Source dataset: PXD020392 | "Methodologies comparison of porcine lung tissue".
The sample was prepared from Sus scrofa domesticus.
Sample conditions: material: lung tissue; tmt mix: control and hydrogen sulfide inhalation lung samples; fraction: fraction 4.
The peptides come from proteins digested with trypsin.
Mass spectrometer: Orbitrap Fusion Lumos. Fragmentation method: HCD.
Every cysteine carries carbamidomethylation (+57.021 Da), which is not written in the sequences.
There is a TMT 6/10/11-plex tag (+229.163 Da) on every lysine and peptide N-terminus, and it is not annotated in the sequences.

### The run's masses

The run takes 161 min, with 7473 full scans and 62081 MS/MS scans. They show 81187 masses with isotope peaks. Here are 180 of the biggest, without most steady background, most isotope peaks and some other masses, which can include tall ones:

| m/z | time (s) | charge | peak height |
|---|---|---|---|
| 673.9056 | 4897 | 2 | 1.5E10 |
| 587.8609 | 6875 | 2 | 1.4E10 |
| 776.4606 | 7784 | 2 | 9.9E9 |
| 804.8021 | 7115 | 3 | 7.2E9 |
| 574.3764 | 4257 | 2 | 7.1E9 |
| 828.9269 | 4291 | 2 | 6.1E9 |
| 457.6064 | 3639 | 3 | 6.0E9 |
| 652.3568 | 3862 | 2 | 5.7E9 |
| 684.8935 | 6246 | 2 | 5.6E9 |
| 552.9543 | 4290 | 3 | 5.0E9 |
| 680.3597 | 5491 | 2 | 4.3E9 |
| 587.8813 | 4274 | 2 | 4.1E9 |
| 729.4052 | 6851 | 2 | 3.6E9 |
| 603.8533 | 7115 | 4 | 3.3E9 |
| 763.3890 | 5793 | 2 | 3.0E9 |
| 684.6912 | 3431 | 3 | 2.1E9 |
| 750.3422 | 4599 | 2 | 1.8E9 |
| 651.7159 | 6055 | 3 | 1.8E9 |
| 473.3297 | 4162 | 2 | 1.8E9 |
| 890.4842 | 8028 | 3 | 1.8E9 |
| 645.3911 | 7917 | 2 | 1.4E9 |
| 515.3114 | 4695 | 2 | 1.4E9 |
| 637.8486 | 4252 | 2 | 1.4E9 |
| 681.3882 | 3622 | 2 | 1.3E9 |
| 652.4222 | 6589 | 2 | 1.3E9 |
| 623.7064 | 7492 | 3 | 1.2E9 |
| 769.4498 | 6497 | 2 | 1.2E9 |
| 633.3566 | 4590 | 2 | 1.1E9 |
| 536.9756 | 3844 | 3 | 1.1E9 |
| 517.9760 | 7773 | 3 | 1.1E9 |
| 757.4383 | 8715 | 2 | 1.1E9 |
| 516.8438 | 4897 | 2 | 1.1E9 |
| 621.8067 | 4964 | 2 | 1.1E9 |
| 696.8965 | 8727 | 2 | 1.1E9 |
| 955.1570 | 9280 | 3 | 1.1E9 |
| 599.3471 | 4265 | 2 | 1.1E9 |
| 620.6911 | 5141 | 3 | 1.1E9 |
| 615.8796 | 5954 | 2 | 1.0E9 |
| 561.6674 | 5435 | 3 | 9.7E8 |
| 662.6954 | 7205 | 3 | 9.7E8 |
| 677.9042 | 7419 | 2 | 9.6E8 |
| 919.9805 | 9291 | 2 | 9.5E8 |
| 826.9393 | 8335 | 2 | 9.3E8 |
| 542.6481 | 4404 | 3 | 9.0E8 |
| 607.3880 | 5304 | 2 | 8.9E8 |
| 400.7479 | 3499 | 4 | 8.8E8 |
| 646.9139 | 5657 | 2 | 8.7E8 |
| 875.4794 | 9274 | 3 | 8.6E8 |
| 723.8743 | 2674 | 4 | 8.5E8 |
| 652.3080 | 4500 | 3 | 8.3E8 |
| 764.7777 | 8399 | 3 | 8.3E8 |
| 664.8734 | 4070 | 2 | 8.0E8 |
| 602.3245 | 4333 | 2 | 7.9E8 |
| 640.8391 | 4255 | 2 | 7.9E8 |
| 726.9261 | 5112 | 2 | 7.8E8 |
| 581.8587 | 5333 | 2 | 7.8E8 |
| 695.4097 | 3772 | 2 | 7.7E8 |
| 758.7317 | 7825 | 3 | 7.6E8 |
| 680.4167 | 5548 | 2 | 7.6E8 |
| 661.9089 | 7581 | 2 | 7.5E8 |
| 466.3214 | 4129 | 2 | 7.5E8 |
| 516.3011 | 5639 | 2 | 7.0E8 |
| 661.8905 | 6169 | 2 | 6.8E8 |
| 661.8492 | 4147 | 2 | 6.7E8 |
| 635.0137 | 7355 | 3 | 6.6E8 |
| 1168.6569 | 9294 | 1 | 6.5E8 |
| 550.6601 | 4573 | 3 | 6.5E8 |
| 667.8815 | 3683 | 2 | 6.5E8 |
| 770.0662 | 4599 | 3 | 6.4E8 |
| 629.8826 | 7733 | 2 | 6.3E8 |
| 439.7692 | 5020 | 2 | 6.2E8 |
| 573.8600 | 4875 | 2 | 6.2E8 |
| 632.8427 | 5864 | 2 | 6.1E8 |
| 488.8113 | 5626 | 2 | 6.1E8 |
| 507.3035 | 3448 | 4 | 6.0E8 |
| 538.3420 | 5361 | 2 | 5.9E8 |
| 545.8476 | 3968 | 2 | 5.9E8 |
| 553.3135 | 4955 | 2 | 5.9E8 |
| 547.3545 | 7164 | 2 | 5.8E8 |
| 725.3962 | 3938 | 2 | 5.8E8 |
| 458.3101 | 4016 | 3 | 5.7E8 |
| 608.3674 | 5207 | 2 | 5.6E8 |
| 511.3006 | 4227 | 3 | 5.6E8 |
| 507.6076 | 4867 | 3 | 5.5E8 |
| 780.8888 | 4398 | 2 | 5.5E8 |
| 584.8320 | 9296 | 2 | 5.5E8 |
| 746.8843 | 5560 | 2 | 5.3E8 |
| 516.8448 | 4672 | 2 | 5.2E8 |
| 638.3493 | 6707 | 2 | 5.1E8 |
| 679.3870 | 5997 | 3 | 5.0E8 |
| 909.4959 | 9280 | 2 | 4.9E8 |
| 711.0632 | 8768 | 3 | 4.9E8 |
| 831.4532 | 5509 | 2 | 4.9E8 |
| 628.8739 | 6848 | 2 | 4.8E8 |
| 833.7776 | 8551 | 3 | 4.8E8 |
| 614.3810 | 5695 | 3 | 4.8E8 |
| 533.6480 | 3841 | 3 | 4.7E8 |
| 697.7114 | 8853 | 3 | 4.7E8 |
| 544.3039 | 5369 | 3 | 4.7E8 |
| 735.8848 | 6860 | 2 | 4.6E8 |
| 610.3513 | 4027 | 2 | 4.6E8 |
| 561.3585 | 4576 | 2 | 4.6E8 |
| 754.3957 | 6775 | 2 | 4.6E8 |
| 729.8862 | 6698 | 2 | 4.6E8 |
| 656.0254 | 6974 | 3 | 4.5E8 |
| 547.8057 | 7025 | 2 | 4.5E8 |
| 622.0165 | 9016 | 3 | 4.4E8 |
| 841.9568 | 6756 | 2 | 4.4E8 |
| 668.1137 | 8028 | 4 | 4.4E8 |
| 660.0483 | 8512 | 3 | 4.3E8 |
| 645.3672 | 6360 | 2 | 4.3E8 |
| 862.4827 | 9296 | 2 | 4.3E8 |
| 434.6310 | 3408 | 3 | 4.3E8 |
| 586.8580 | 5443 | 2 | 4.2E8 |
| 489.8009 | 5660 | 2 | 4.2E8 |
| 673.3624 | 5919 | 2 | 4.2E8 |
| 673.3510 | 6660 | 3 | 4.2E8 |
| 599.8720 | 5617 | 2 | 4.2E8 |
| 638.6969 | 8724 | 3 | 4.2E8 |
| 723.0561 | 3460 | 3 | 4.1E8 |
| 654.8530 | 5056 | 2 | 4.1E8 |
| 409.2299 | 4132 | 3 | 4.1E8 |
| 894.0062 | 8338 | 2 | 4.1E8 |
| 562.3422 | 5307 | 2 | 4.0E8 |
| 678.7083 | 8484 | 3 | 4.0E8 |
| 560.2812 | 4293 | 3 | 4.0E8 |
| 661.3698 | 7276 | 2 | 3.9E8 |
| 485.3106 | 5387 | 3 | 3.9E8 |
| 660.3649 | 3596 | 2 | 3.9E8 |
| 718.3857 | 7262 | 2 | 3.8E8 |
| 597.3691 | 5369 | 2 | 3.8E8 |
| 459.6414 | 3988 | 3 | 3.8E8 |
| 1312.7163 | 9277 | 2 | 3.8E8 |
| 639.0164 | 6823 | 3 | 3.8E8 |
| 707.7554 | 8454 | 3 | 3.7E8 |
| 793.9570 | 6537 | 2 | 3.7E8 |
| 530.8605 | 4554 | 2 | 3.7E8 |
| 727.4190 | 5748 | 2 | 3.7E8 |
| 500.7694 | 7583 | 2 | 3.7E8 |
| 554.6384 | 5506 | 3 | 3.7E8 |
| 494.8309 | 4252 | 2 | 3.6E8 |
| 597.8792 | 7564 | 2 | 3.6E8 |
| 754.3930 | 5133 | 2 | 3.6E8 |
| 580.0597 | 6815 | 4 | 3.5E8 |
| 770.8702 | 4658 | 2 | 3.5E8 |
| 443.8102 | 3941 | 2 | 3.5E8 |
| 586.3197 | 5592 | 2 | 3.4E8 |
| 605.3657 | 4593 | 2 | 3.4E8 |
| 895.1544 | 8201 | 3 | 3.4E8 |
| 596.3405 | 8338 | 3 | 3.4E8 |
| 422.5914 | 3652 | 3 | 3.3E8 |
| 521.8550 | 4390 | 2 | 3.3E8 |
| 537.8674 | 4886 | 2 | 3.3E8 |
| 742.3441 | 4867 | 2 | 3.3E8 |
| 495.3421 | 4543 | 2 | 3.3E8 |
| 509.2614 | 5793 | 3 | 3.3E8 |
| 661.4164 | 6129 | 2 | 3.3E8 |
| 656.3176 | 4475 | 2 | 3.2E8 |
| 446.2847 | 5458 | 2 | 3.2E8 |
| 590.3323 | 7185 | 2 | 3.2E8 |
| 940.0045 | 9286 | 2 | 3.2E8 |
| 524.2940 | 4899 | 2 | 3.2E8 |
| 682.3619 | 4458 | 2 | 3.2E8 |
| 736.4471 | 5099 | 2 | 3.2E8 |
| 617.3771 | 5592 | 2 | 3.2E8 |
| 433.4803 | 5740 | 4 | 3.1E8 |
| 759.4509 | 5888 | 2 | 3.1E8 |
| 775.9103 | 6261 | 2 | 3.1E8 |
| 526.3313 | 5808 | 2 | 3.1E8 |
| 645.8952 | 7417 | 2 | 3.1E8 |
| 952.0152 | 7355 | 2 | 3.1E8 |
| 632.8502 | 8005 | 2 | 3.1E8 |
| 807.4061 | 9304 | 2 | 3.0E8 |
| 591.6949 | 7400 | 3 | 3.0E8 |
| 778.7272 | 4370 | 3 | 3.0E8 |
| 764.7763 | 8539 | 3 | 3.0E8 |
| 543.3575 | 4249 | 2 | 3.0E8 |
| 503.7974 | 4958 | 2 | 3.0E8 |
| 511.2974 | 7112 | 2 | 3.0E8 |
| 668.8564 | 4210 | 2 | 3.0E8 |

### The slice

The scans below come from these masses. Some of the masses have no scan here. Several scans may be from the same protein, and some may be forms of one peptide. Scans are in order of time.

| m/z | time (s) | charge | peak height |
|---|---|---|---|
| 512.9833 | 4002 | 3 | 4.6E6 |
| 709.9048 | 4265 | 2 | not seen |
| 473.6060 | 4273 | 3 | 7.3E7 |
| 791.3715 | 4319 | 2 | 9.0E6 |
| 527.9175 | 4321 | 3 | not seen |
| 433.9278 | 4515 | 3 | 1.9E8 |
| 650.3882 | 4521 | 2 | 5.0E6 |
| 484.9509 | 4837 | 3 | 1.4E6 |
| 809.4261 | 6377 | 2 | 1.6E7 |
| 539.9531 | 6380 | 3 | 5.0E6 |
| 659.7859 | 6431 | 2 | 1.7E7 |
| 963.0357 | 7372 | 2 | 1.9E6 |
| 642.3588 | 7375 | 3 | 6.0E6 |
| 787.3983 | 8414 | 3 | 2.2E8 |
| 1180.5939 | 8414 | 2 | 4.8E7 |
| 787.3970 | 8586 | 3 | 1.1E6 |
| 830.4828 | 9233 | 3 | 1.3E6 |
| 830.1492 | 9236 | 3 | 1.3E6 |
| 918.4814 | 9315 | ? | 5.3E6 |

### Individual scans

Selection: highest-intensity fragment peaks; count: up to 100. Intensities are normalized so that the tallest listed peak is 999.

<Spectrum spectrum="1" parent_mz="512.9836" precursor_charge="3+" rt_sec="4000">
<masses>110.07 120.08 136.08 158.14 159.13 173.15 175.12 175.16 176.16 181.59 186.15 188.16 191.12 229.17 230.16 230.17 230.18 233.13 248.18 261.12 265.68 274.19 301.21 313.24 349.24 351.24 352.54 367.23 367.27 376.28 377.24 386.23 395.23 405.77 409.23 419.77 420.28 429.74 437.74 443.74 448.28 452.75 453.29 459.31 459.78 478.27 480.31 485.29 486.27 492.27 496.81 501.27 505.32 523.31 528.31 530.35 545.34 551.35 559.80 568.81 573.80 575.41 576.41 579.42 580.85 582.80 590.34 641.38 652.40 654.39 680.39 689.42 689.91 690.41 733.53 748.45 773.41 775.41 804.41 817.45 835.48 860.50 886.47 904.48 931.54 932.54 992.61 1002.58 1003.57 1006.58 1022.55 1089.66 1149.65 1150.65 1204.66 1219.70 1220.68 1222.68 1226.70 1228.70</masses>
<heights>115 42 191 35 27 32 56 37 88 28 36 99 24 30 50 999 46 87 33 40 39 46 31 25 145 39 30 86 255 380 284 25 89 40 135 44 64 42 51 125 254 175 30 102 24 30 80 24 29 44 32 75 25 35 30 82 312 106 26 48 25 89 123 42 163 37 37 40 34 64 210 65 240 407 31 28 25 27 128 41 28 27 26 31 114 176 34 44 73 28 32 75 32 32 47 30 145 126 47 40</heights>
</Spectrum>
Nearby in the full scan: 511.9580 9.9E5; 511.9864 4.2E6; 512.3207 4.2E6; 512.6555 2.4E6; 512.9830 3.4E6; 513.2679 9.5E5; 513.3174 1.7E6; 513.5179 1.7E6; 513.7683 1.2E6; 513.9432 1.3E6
Fragment ions: 376.28 y1 +K, 733.53 y2 +K, 367.27 y2^2+, 453.29 y4^2+ +GD, 992.61 y5 +S, 496.81 y5^2+, 1089.66 y6 +P, 580.85 y7^2+ +A, 377.24 b1 +F, 448.28 b2 +A, 804.41 b6, 349.24 a1, 420.28 a2, 120.08 imm F, 230.17 whole tag
Proposed sequence: FAPSGDKK
Match probability: 99%
Protein: Protein disulfide-isomerase (A0A8D0U721)

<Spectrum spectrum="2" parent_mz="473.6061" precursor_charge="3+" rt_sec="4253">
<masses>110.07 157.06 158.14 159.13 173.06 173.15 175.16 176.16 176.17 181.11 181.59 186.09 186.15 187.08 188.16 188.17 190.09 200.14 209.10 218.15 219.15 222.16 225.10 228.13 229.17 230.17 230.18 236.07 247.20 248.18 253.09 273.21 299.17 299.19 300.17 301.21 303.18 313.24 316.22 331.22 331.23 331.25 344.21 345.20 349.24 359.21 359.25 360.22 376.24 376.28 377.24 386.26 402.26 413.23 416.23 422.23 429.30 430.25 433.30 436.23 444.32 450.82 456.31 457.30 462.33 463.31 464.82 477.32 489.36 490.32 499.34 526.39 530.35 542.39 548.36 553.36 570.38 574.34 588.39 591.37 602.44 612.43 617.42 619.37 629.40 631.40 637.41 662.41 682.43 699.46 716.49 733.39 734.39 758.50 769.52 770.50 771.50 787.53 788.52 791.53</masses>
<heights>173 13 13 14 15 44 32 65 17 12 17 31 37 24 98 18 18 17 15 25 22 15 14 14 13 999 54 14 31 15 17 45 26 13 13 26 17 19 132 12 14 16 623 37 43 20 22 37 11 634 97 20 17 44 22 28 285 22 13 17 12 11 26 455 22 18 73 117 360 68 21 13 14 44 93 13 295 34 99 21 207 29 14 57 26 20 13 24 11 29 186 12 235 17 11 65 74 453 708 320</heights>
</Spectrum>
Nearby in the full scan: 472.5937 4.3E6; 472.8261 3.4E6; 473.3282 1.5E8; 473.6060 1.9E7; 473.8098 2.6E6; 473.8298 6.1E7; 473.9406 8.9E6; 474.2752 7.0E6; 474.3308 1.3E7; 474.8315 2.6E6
Fragment ions: 376.28 y1 +K, 477.32 y2 +T, 548.36 y3 +A, 377.24 b1 +F, 490.32 b2 +I, 619.37 b3 +E, 734.39 b4 +D, 436.23 b5^2+ +H, 359.25 y1-17, 530.35 y3-18, 349.24 a1, 462.33 a2, 591.37 a3, 110.07 imm H, 230.17 whole tag
Proposed sequence: FIEDHATK
Match probability: 99%
Protein: Protein disulfide-isomerase (A0A8D0U721)

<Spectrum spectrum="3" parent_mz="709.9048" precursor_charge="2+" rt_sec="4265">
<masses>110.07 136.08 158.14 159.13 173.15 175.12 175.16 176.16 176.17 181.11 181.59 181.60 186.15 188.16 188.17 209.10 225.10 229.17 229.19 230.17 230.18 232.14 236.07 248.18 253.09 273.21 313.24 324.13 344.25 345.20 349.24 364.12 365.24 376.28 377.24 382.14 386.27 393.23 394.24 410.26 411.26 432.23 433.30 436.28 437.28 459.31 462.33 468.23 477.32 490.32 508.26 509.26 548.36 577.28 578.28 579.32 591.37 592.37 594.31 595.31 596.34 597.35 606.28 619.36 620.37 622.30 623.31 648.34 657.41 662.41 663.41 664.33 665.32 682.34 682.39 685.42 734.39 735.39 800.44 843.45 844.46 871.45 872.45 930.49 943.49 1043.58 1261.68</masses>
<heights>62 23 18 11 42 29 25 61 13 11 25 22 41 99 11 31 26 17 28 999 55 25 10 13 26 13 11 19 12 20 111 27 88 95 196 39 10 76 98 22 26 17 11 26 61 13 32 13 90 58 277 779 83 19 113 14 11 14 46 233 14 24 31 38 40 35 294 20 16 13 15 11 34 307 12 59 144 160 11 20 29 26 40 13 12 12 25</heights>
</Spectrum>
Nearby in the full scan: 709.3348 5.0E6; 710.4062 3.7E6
The same neutral mass as scan 2, at another charge and at about the same time. Recurring here: scan 2's b1, b2, b3, b4, y1, y2 and y3.
Fragment ions: 376.28 y1 +K, 477.32 y2 +T, 548.36 y3 +A, 685.42 y4 +H, 800.44 y5 +D, 377.24 b1 +F, 490.32 b2 +I, 619.36 b3 +E, 734.39 b4 +D, 871.45 b5 +H, 459.31 y2-18, 349.24 a1, 462.33 a2, 591.37 a3, 843.45 a5, 110.07 imm H, 230.17 whole tag
Proposed sequence: FIEDHATK
Match probability: 99%
Protein: Protein disulfide-isomerase (A0A8D0U721)

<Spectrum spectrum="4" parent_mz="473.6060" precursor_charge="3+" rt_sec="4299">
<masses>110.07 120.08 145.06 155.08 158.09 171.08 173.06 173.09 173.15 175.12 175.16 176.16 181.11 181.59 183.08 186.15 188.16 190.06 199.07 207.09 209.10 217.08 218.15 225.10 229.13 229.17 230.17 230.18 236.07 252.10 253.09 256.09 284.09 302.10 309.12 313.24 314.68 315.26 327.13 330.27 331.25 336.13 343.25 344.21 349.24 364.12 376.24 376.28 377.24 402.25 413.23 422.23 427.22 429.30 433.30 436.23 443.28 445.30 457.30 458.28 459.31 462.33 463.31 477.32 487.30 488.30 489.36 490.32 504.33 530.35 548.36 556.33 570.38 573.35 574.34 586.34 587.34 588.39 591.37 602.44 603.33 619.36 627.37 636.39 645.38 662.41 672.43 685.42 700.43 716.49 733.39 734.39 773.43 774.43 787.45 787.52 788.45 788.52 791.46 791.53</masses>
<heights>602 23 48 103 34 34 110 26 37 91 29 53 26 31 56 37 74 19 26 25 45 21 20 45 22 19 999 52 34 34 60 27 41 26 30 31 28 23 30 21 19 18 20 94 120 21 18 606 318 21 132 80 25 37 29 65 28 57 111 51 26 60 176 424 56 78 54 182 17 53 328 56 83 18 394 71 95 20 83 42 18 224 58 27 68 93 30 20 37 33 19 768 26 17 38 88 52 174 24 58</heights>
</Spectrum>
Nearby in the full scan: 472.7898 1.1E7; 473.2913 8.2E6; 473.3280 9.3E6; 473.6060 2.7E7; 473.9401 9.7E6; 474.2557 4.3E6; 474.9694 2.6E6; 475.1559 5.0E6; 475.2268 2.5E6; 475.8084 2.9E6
The same precursor as scan 2. Shared peaks include that scan's b1, b2, b3, b4, b5^2+, y1, y2 and y3.
Fragment ions: 376.28 y1 +K, 477.32 y2 +T, 548.36 y3 +A, 685.42 y4 +H, 377.24 b1 +F, 490.32 b2 +I, 619.36 b3 +E, 734.39 b4 +D, 436.23 b5^2+ +H, 459.31 y2-18, 530.35 y3-18, 427.22 b5-18^2+, 349.24 a1, 462.33 a2, 591.37 a3, 155.08 internal-AT-18, 173.09 internal-AT, 181.11 internal-HA-28, 209.10 internal-HA, 225.10 internal-DH-28, 253.09 internal-DH, 110.07 imm H, 120.08 imm F, 230.17 whole tag
Proposed sequence: FIEDHATK
Match probability: 99%
Protein: Protein disulfide-isomerase (A0A8D0U721)

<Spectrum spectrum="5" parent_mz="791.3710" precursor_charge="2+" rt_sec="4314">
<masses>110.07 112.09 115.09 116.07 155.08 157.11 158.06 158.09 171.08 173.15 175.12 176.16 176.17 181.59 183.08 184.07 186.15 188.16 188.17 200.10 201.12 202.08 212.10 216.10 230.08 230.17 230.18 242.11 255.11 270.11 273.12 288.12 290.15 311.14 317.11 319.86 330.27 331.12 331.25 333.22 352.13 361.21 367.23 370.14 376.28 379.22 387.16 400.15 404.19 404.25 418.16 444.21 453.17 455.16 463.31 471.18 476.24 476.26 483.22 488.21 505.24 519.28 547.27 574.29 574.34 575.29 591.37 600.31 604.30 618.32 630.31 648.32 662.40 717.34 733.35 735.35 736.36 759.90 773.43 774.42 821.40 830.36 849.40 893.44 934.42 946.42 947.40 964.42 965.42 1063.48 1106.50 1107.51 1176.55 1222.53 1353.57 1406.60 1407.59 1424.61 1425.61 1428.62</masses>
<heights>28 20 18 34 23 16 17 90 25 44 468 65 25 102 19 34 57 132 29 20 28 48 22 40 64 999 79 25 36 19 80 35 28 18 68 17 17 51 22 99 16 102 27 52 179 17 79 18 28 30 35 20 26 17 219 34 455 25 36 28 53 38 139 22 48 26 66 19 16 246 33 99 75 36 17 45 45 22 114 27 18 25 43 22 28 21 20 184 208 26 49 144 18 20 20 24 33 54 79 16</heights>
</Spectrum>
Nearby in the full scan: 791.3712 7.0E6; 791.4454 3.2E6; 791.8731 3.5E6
Fragment ions: 175.12 y1 +R, 290.15 y2 +D, 404.19 y3 +N, 505.24 y4 +T, 618.32 y5 +I, 733.35 y6 +D, 934.42 y8 +SN, 1106.50 y10 +AT, 361.21 b1 +M, 476.24 b2 +D, 547.27 b3 +A, 648.32 b4 +T, 735.35 b5 +S, 849.40 b6 +N, 964.42 b7 +D, 157.11 y1-18, 158.09 y1-17, 273.12 y2-17, 387.16 y3-17, 488.21 y4-17, 600.31 y5-18, 830.36 y7-17, 630.31 b4-18, 717.34 b5-18, 946.42 b7-18, 947.40 b7-17, 333.22 a1, 519.28 a3, 821.40 a6, 270.11 internal-DAT-18, 288.12 internal-DAT, 317.11 internal-SND, 331.12 internal-TND, 418.16 internal-TSND, 444.21 internal-NDIT, 112.09 imm R-17, 230.17 whole tag, 965.42 b7 M+1
Proposed sequence: MDATSNDITNDR
Match probability: 99%
Protein: Protein disulfide-isomerase (A0A8D0U721)

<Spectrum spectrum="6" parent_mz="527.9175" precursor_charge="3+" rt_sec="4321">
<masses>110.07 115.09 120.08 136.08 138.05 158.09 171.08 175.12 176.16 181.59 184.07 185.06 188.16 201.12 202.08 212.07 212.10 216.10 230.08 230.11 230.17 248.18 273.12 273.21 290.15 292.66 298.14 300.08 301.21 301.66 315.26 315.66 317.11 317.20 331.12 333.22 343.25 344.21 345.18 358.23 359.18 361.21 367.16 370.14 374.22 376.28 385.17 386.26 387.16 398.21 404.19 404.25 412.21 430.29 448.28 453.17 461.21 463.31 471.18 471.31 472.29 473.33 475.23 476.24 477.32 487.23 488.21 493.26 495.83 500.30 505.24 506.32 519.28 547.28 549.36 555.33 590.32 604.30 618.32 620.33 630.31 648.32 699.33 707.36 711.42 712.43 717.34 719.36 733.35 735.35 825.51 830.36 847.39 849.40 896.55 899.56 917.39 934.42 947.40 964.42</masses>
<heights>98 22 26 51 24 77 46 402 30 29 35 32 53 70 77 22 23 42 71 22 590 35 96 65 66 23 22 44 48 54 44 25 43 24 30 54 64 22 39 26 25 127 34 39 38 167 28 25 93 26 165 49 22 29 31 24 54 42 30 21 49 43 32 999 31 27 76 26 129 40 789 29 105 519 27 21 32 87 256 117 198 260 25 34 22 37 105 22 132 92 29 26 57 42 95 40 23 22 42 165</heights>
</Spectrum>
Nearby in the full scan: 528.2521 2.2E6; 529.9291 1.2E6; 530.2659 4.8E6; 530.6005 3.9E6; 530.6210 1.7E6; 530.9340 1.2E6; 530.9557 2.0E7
The same neutral mass as scan 5, at another charge and at about the same time. Shared peaks include that scan's b7, y1, y2, y3, y4, y5, y6 and y8.
Fragment ions: 175.12 y1 +R, 290.15 y2 +D, 404.19 y3 +N, 505.24 y4 +T, 618.32 y5 +I, 733.35 y6 +D, 847.39 y7 +N, 934.42 y8 +S, 361.21 b1 +M, 476.24 b2 +D, 547.28 b3 +A, 648.32 b4 +T, 735.35 b5 +S, 849.40 b6 +N, 964.42 b7 +D, 158.09 y1-17, 273.12 y2-17, 387.16 y3-17, 487.23 y4-18, 488.21 y4-17, 830.36 y7-17, 917.39 y8-17, 630.31 b4-18, 717.34 b5-18, 947.40 b7-17, 333.22 a1, 519.28 a3, 620.33 a4, 707.36 a5, 184.07 internal-SN-18, 202.08 internal-SN, 216.10 internal-TN, 230.08 internal-ND, 317.11 internal-SND, 331.12 internal-TND, 230.17 whole tag
Proposed sequence: MDATSNDITNDR
Match probability: 99%
Protein: Protein disulfide-isomerase (A0A8D0U721)

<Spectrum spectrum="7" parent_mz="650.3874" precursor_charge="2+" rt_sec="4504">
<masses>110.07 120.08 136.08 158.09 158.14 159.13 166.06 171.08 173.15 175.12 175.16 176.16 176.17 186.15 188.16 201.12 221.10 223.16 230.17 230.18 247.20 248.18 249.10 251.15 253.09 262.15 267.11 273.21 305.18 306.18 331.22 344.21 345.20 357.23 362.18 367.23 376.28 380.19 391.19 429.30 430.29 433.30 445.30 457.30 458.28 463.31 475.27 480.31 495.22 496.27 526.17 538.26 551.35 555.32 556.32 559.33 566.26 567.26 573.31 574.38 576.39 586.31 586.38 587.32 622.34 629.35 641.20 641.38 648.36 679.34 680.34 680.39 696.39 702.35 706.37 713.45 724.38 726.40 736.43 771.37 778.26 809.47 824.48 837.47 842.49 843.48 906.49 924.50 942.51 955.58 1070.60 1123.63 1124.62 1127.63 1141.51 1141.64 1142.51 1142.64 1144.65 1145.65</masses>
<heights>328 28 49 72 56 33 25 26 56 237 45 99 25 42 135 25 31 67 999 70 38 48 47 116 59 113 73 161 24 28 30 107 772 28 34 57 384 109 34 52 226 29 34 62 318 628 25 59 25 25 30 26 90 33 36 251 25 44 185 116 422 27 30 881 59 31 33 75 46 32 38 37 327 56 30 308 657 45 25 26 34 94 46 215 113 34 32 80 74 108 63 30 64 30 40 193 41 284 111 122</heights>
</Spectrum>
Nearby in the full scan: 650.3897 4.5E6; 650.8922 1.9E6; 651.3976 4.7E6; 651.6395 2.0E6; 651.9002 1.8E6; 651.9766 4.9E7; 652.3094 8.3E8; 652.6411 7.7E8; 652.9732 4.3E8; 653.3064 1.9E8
Fragment ions: 376.28 y1 +K, 463.31 y2 +S, 576.39 y3 +L, 713.45 y4 +H, 357.23 y4^2+, 842.49 y5 +E, 955.58 y6 +L, 345.20 b1 +D, 458.28 b2 +L, 587.32 b3 +E, 724.38 b4 +H, 837.47 b5 +L, 924.50 b6 +S, 445.30 y2-18, 824.48 y5-18, 706.37 b4-18, 906.49 b6-18, 430.29 a2, 559.33 a3, 696.39 a4, 809.47 a5, 641.38 precursor-18^2+, 201.12 internal-LS, 223.16 internal-HL-28, 249.10 internal-EH-18, 251.15 internal-HL, 267.11 internal-EH, 362.18 internal-LEH-18, 380.19 internal-LEH, 110.07 imm H, 230.17 whole tag
Proposed sequence: DLEHLSK
Match probability: 90%
Other contenders: DIEHLSK (10%)
The sequence fits with Ile and with Leu.
Protein: Protein disulfide-isomerase (A0A8D0U721)

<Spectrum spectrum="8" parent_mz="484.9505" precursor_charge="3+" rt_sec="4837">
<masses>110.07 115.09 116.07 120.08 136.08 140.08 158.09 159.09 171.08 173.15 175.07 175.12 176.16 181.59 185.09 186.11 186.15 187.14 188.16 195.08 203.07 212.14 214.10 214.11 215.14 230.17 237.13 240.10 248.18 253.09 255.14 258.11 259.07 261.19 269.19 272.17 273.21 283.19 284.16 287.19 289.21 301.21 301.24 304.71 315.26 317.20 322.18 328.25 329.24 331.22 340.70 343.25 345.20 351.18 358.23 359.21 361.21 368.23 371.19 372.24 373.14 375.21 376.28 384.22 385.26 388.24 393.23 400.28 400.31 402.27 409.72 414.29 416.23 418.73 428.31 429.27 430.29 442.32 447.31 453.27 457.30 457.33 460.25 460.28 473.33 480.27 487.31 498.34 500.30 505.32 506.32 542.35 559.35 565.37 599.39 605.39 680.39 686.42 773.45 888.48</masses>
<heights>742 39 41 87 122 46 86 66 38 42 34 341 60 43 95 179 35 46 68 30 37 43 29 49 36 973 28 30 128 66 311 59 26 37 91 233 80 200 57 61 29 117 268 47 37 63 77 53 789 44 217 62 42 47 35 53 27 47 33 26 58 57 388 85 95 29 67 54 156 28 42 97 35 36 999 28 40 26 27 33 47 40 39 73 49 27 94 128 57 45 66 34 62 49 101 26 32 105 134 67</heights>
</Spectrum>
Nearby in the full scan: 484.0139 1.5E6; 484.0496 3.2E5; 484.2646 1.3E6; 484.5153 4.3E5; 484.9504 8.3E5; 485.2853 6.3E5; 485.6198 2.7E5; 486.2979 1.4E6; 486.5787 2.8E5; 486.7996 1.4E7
Fragment ions: 175.12 y1 +R, 272.17 y2 +P, 385.26 y3 +L, 498.34 y4 +L, 599.39 y5 +T, 686.42 y6 +S, 773.45 y7 +S, 888.48 y8 +D, 329.24 b1 +V, 428.31 b2 +V, 565.37 b3 +H, 283.19 b3^2+, 680.39 b4 +D, 340.70 b4^2+, 384.22 b5^2+ +S, 158.09 y1-17, 255.14 y2-17, 368.23 y3-17, 375.21 b5-18^2+, 418.73 b6-18^2+, 301.24 a1, 400.31 a2, 175.07 internal-SS, 187.14 internal-TL-28, 203.07 internal-DS, 215.14 internal-TL, 237.13 internal-VH, 253.09 internal-HD, 110.07 imm H, 230.17 whole tag
Proposed sequence: VVHDSSTLLPR
Match probability: 99%
Protein: Mitochondrial inner membrane protein OXA1L (OXA1L, F1S9B6)

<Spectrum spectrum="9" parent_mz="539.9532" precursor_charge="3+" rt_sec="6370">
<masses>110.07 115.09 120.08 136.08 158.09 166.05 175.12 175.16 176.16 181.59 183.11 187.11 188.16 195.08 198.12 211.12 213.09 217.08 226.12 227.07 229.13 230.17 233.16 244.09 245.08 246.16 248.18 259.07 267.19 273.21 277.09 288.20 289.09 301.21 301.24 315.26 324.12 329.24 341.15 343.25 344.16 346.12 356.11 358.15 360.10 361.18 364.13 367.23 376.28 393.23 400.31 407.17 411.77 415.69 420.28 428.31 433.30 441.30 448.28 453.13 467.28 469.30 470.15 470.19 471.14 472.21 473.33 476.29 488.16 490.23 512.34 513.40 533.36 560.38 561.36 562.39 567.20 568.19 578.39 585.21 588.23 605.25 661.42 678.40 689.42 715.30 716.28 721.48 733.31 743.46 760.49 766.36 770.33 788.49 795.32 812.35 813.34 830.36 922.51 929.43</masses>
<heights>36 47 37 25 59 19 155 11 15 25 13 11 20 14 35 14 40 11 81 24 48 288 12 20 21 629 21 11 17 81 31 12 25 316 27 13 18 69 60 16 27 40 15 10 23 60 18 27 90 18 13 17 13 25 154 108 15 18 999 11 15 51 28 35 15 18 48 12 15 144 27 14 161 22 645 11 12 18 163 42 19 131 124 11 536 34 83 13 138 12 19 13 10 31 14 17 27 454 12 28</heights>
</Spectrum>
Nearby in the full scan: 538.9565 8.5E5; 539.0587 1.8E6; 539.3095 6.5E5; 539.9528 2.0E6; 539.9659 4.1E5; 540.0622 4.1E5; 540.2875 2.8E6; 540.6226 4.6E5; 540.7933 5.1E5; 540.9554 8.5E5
Fragment ions: 175.12 y1 +R, 246.16 y2 +A, 361.18 y3 +D, 490.23 y4 +E, 605.25 y5 +D, 733.31 y6 +Q, 830.36 y7 +P, 415.69 y7^2+, 929.43 y8 +V, 301.21 b1 +A, 448.28 b2 +F, 561.36 b3 +I, 689.42 b4 +Q, 788.49 b5 +V, 158.09 y1-17, 229.13 y2-17, 344.16 y3-17, 472.21 y4-18, 588.23 y5-17, 715.30 y6-18, 716.28 y6-17, 358.15 y6-18^2+, 812.35 y7-18, 813.34 y7-17, 407.17 y7-17^2+, 273.21 a1, 420.28 a2, 533.36 a3, 661.42 a4, 760.49 a5, 198.12 internal-PQ-28, 217.08 internal-DE-28, 226.12 internal-PQ, 227.07 internal-DE-18, 244.09 internal-QD, 245.08 internal-DE, 341.15 internal-PQD, 360.10 internal-DED, 470.19 internal-PQDE, 488.16 internal-QDED, 585.21 internal-PQDED, 120.08 imm F, 230.17 whole tag
Proposed sequence: AFIQVPQDEDAR
Match probability: 99%
Protein: Staphylococcal nuclease domain-containing protein (SND1, A0A8D1MXM2)

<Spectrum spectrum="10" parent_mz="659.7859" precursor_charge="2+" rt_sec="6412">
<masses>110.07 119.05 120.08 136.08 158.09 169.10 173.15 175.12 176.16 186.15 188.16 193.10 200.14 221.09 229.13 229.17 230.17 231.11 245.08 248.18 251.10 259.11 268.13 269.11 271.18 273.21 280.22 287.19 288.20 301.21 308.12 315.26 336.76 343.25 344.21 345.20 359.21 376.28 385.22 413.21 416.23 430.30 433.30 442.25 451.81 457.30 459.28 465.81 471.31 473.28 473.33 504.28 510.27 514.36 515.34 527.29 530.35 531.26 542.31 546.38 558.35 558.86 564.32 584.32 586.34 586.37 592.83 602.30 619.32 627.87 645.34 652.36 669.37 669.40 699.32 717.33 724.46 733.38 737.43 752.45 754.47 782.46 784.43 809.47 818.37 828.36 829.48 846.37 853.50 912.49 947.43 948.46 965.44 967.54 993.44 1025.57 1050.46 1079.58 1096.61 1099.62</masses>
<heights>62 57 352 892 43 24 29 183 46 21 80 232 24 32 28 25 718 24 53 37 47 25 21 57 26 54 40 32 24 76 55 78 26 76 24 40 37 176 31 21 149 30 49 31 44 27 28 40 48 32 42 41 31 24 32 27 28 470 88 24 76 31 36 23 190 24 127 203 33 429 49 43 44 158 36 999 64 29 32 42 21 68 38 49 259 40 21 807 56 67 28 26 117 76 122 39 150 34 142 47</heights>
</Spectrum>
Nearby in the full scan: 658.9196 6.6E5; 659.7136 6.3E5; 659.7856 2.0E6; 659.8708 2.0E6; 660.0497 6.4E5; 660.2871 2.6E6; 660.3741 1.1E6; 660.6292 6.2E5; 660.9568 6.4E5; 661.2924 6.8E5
Fragment ions: 269.11 y2 +YS, 301.21 b1 +A, 416.23 b2 +D, 531.26 b3 +D, 602.30 b4 +A, 717.33 b5 +D, 846.37 b6 +E, 993.44 b7 +F, 1050.46 b8 +G, 251.10 y2-18, 308.12 y3-18, 699.32 b5-18, 828.36 b6-18, 273.21 a1, 818.37 a6, 965.44 a7, 193.10 internal-GY-28, 221.09 internal-GY, 245.08 internal-DE, 120.08 imm F, 136.08 imm Y, 230.17 whole tag
Proposed sequence: ADDADEFGYS
Match probability: 99%
Protein: Staphylococcal nuclease domain-containing protein (SND1, A0A8D1MXM2)

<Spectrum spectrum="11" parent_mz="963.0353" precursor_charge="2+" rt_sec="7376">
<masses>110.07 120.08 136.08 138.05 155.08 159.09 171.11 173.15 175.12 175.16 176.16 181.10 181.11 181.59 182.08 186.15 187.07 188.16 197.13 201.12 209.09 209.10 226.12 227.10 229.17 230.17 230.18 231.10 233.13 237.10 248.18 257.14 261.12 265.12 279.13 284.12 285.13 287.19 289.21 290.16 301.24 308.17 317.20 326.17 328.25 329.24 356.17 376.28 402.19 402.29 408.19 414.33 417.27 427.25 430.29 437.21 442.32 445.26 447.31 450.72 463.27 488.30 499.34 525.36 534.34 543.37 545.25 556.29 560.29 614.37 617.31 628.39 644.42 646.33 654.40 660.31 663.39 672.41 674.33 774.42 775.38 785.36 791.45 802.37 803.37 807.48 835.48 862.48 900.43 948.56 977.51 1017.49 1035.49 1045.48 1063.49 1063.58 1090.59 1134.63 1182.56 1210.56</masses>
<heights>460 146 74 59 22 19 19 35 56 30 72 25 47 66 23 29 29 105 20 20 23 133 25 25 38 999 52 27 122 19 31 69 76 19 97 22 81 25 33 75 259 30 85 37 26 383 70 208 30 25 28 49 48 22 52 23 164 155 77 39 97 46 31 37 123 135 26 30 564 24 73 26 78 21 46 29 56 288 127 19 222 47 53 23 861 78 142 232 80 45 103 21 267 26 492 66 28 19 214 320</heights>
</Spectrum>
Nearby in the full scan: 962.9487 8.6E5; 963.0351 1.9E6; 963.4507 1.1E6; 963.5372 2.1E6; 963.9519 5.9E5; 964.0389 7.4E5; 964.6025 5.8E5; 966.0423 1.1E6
Fragment ions: 376.28 y1 +K, 447.31 y2 +A, 534.34 y3 +S, 663.39 y4 +E, 791.45 y5 +Q, 862.48 y6 +A, 977.51 y7 +N(+0.98), 1090.59 y8 +L, 329.24 b1 +V, 442.32 b2 +I, 543.37 b3 +T, 672.41 b4 +E, 835.48 b5 +Y, 948.56 b6 +L, 1063.58 b7 +N(+0.98), 1134.63 b8 +A, 430.29 y2-17, 774.42 y5-17, 525.36 b3-18, 654.40 b4-18, 301.24 a1, 414.33 a2, 644.42 a4, 807.48 a5, 136.08 imm Y, 230.17 whole tag
Proposed sequence: VITEYLN(+0.98)AQESAK
Match probability: 99%
Protein: Staphylococcal nuclease domain-containing protein (SND1, A0A8D1MXM2)

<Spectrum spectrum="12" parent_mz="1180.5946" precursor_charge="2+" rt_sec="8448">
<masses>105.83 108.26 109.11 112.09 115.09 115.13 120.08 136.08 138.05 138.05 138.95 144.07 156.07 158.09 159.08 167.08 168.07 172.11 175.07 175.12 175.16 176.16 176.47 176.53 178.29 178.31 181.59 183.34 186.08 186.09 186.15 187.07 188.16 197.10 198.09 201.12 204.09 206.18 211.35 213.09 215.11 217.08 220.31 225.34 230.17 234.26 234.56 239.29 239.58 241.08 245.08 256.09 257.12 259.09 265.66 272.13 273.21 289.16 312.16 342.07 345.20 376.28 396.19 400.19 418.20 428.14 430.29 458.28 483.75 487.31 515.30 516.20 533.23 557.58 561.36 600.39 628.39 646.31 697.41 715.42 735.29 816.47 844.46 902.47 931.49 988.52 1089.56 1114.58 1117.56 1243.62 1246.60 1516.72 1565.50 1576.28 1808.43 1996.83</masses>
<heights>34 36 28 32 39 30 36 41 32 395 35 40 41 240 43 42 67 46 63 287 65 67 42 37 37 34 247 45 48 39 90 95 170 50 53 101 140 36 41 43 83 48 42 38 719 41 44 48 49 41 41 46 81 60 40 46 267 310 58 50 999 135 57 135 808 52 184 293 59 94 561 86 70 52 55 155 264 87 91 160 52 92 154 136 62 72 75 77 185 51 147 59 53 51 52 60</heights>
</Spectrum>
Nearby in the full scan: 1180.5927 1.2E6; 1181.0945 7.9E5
Fragment ions: 175.12 y1 +R, 289.16 y3 +GG, 418.20 y4 +E, 533.23 y5 +D, 646.31 y6 +L, 1114.58 y11, 1243.62 y12 +E, 1516.72 y15 +SGE, 345.20 b1 +D, 458.28 b2 +L, 515.30 b3 +G, 628.39 b4 +L, 715.42 b5 +S, 844.46 b6 +E, 931.49 b7 +S, 988.52 b8 +G, 1117.56 b9 +E, 1246.60 b10 +E, 158.09 y1-17, 215.11 y2-17, 272.13 y3-17, 400.19 y4-18, 516.20 y5-17, 697.41 b5-18, 430.29 a2, 487.31 a3, 600.39 a4, 816.47 a6, 1089.56 a9, 159.08 internal-GE-28, 186.09 internal-NA, 187.07 internal-GE, 201.12 internal-LS, 217.08 internal-SE, 241.08 internal-EE-18, 245.08 internal-DE, 257.12 internal-NAA, 259.09 internal-EE, 112.09 imm R-17, 230.17 whole tag
Proposed sequence: DLGLSESGEEVNAAILDEGGR
Match probability: 99%
Protein: Protein disulfide-isomerase (A0A8D0U721)

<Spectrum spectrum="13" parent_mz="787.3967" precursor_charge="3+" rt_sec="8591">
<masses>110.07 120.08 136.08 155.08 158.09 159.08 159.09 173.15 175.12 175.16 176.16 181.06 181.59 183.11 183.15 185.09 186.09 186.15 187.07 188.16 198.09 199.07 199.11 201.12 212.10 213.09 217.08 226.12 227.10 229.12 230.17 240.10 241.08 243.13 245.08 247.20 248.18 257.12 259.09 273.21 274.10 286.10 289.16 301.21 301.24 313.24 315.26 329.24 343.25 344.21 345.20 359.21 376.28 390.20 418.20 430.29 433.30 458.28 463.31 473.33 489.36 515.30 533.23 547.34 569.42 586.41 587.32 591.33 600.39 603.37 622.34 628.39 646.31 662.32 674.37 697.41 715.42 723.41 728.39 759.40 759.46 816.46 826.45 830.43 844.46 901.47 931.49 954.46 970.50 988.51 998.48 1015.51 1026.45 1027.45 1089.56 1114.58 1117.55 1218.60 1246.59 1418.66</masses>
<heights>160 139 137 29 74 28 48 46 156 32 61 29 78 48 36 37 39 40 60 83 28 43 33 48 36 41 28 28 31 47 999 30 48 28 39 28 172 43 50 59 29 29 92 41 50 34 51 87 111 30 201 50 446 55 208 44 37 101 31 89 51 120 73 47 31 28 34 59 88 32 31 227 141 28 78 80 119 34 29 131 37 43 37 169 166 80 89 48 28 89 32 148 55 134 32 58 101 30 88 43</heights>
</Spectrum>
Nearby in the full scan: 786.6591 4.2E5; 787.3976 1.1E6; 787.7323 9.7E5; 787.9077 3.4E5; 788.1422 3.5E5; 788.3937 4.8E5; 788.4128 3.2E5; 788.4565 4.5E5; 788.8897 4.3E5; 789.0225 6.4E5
The same neutral mass as scan 12, in a different charge state, but 2 min later. Shared peaks include that scan's b9, b10, y1, y3, y4, y5, y6 and y11.
Fragment ions: 175.12 y1 +R, 289.16 y3 +GG, 418.20 y4 +E, 533.23 y5 +D, 646.31 y6 +L, 759.40 y7 +I, 830.43 y8 +A, 901.47 y9 +A, 1015.51 y10 +N, 1114.58 y11 +V, 345.20 b1 +D, 458.28 b2 +L, 515.30 b3 +G, 628.39 b4 +L, 715.42 b5 +S, 844.46 b6 +E, 931.49 b7 +S, 988.51 b8 +G, 1117.55 b9 +E, 1246.59 b10 +E, 158.09 y1-17, 998.48 y10-17, 697.41 b5-18, 826.45 b6-18, 970.50 b8-18, 430.29 a2, 600.39 a4, 816.46 a6, 1089.56 a9, 1218.60 a10, 257.12 internal-NAA, 274.10 internal-ESG, 230.17 whole tag
Proposed sequence: DLGLSESGEEVNAAILDEGGR
Match probability: 99%
Protein: Protein disulfide-isomerase (A0A8D0U721)

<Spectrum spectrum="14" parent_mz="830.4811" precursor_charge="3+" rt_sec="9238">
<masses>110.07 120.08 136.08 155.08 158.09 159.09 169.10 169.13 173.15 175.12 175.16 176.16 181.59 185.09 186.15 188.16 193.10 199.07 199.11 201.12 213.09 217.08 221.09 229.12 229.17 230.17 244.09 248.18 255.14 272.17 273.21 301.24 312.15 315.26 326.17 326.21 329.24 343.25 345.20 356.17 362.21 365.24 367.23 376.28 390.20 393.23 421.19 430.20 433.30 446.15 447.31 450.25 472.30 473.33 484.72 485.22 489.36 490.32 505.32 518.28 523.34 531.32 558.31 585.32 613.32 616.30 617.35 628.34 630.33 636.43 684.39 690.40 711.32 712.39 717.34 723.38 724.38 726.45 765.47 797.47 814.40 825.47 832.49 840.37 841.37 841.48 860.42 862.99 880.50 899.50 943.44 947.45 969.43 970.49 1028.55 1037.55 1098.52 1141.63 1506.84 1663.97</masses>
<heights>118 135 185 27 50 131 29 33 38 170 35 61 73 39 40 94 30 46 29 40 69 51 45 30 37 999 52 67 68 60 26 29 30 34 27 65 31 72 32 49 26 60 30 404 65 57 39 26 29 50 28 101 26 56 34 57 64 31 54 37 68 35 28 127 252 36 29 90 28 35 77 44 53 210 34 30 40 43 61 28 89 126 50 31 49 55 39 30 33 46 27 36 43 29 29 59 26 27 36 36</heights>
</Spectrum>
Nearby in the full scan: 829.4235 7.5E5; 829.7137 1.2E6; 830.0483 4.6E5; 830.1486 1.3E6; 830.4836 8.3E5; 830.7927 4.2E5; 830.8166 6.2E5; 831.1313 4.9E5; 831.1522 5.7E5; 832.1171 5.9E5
Fragment ions: 376.28 y1 +K, 523.34 y2 +F, 636.43 y3 +L, 765.47 y4 +E, 880.50 y5 +D, 726.45 y8^2+ +ITK, 1663.97 y10 +PD, 832.49 y10^2+, 393.23 b1 +Y, 450.25 b2 +G, 613.32 b3 +Y, 712.39 b4 +V, 825.47 b5 +L, 1037.55 b7 +PD, 365.24 a1, 585.32 a3, 684.39 a4, 797.47 a5, 326.17 internal-LPD, 390.20 internal-ELF, 899.50 internal-PDITKD, 120.08 imm F, 136.08 imm Y, 230.17 whole tag
Proposed sequence: YGYVLPDITKDELFK via the M+1 peak
Match probability: 99%
Protein: Large ribosomal subunit protein uL15m (A0A4X1T326)

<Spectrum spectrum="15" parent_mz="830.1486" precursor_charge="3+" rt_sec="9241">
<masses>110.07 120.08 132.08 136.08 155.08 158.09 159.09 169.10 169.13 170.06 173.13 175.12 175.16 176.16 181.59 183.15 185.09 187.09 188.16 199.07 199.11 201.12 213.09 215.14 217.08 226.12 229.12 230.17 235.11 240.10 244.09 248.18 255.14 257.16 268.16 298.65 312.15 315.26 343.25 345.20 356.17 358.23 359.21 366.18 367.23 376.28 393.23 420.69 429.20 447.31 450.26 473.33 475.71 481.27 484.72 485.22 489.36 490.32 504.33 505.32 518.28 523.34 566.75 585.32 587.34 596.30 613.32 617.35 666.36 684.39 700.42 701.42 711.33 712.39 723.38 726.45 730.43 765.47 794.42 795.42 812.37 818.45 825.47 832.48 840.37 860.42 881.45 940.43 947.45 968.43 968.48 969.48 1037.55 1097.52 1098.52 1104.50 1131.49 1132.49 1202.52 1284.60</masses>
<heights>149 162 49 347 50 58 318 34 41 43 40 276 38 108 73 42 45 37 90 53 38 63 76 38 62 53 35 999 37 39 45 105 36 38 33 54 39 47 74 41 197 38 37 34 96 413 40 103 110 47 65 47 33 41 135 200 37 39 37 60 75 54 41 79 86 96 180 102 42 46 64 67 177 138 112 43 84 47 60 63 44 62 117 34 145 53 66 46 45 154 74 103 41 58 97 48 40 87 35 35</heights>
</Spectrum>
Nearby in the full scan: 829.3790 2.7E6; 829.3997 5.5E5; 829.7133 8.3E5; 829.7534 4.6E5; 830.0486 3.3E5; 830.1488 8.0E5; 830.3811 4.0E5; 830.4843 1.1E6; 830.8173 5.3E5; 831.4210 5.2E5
Fragment ions: 376.28 y1 +K, 523.34 y2 +F, 765.47 y4 +EL, 726.45 y8^2+, 832.48 y10^2+ +PD, 393.23 b1 +Y, 450.26 b2 +G, 613.32 b3 +Y, 712.39 b4 +V, 825.47 b5 +L, 1037.55 b7 +PD, 585.32 a3, 684.39 a4, 120.08 imm F, 136.08 imm Y, 230.17 whole tag
Proposed sequence: YGYVLPDITKDELFK
Match probability: 99%
Protein: Large ribosomal subunit protein uL15m (A0A4X1T326)

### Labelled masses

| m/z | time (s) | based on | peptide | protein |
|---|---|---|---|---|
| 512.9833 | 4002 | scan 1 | FAPSGDKK | Protein disulfide-isomerase (A0A8D0U721) |
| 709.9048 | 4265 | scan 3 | FIEDHATK | Protein disulfide-isomerase (A0A8D0U721) |
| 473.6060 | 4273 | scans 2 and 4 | FIEDHATK | Protein disulfide-isomerase (A0A8D0U721) |
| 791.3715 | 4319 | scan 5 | MDATSNDITNDR | Protein disulfide-isomerase (A0A8D0U721) |
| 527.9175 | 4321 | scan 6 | MDATSNDITNDR | Protein disulfide-isomerase (A0A8D0U721) |
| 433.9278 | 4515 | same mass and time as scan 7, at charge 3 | DLEHLSK | Protein disulfide-isomerase (A0A8D0U721) |
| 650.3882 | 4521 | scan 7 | DLEHLSK | Protein disulfide-isomerase (A0A8D0U721) |
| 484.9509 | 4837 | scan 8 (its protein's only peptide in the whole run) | VVHDSSTLLPR | OXA1L (rests on one peptide) |
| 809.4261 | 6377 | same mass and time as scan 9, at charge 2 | AFIQVPQDEDAR | SND1 |
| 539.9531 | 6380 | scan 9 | AFIQVPQDEDAR | SND1 |
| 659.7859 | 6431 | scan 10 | ADDADEFGYS | SND1 |
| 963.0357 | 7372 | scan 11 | VITEYLN(+0.98)AQESAK | SND1 |
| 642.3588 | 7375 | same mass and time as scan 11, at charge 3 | VITEYLN(+0.98)AQESAK | SND1 |
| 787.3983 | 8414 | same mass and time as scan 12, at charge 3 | DLGLSESGEEVNAAILDEGGR | Protein disulfide-isomerase (A0A8D0U721) |
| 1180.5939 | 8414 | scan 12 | DLGLSESGEEVNAAILDEGGR | Protein disulfide-isomerase (A0A8D0U721) |
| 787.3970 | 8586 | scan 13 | DLGLSESGEEVNAAILDEGGR | Protein disulfide-isomerase (A0A8D0U721) |
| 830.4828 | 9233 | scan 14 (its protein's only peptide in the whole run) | YGYVLPDITKDELFK via the M+1 peak | Large ribosomal subunit protein uL15m (A0A4X1T326) (rests on one peptide) |
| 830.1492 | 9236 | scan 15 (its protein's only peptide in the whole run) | YGYVLPDITKDELFK | Large ribosomal subunit protein uL15m (A0A4X1T326) (rests on one peptide) |
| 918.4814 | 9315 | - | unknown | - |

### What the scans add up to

- Scans 1, 2, 3, 4, 5, 6, 7, 12 and 13: 5 peptides of Protein disulfide-isomerase (A0A8D0U721). These scans cover residues 510-530, 629-640, 651-658 and 669-683 of its 691 residues.
- Scans 9, 10 and 11: 3 peptides of Staphylococcal nuclease domain-containing protein (SND1, A0A8D1MXM2). These scans cover residues 799-810, 874-886 and 900-909 of its 910 residues.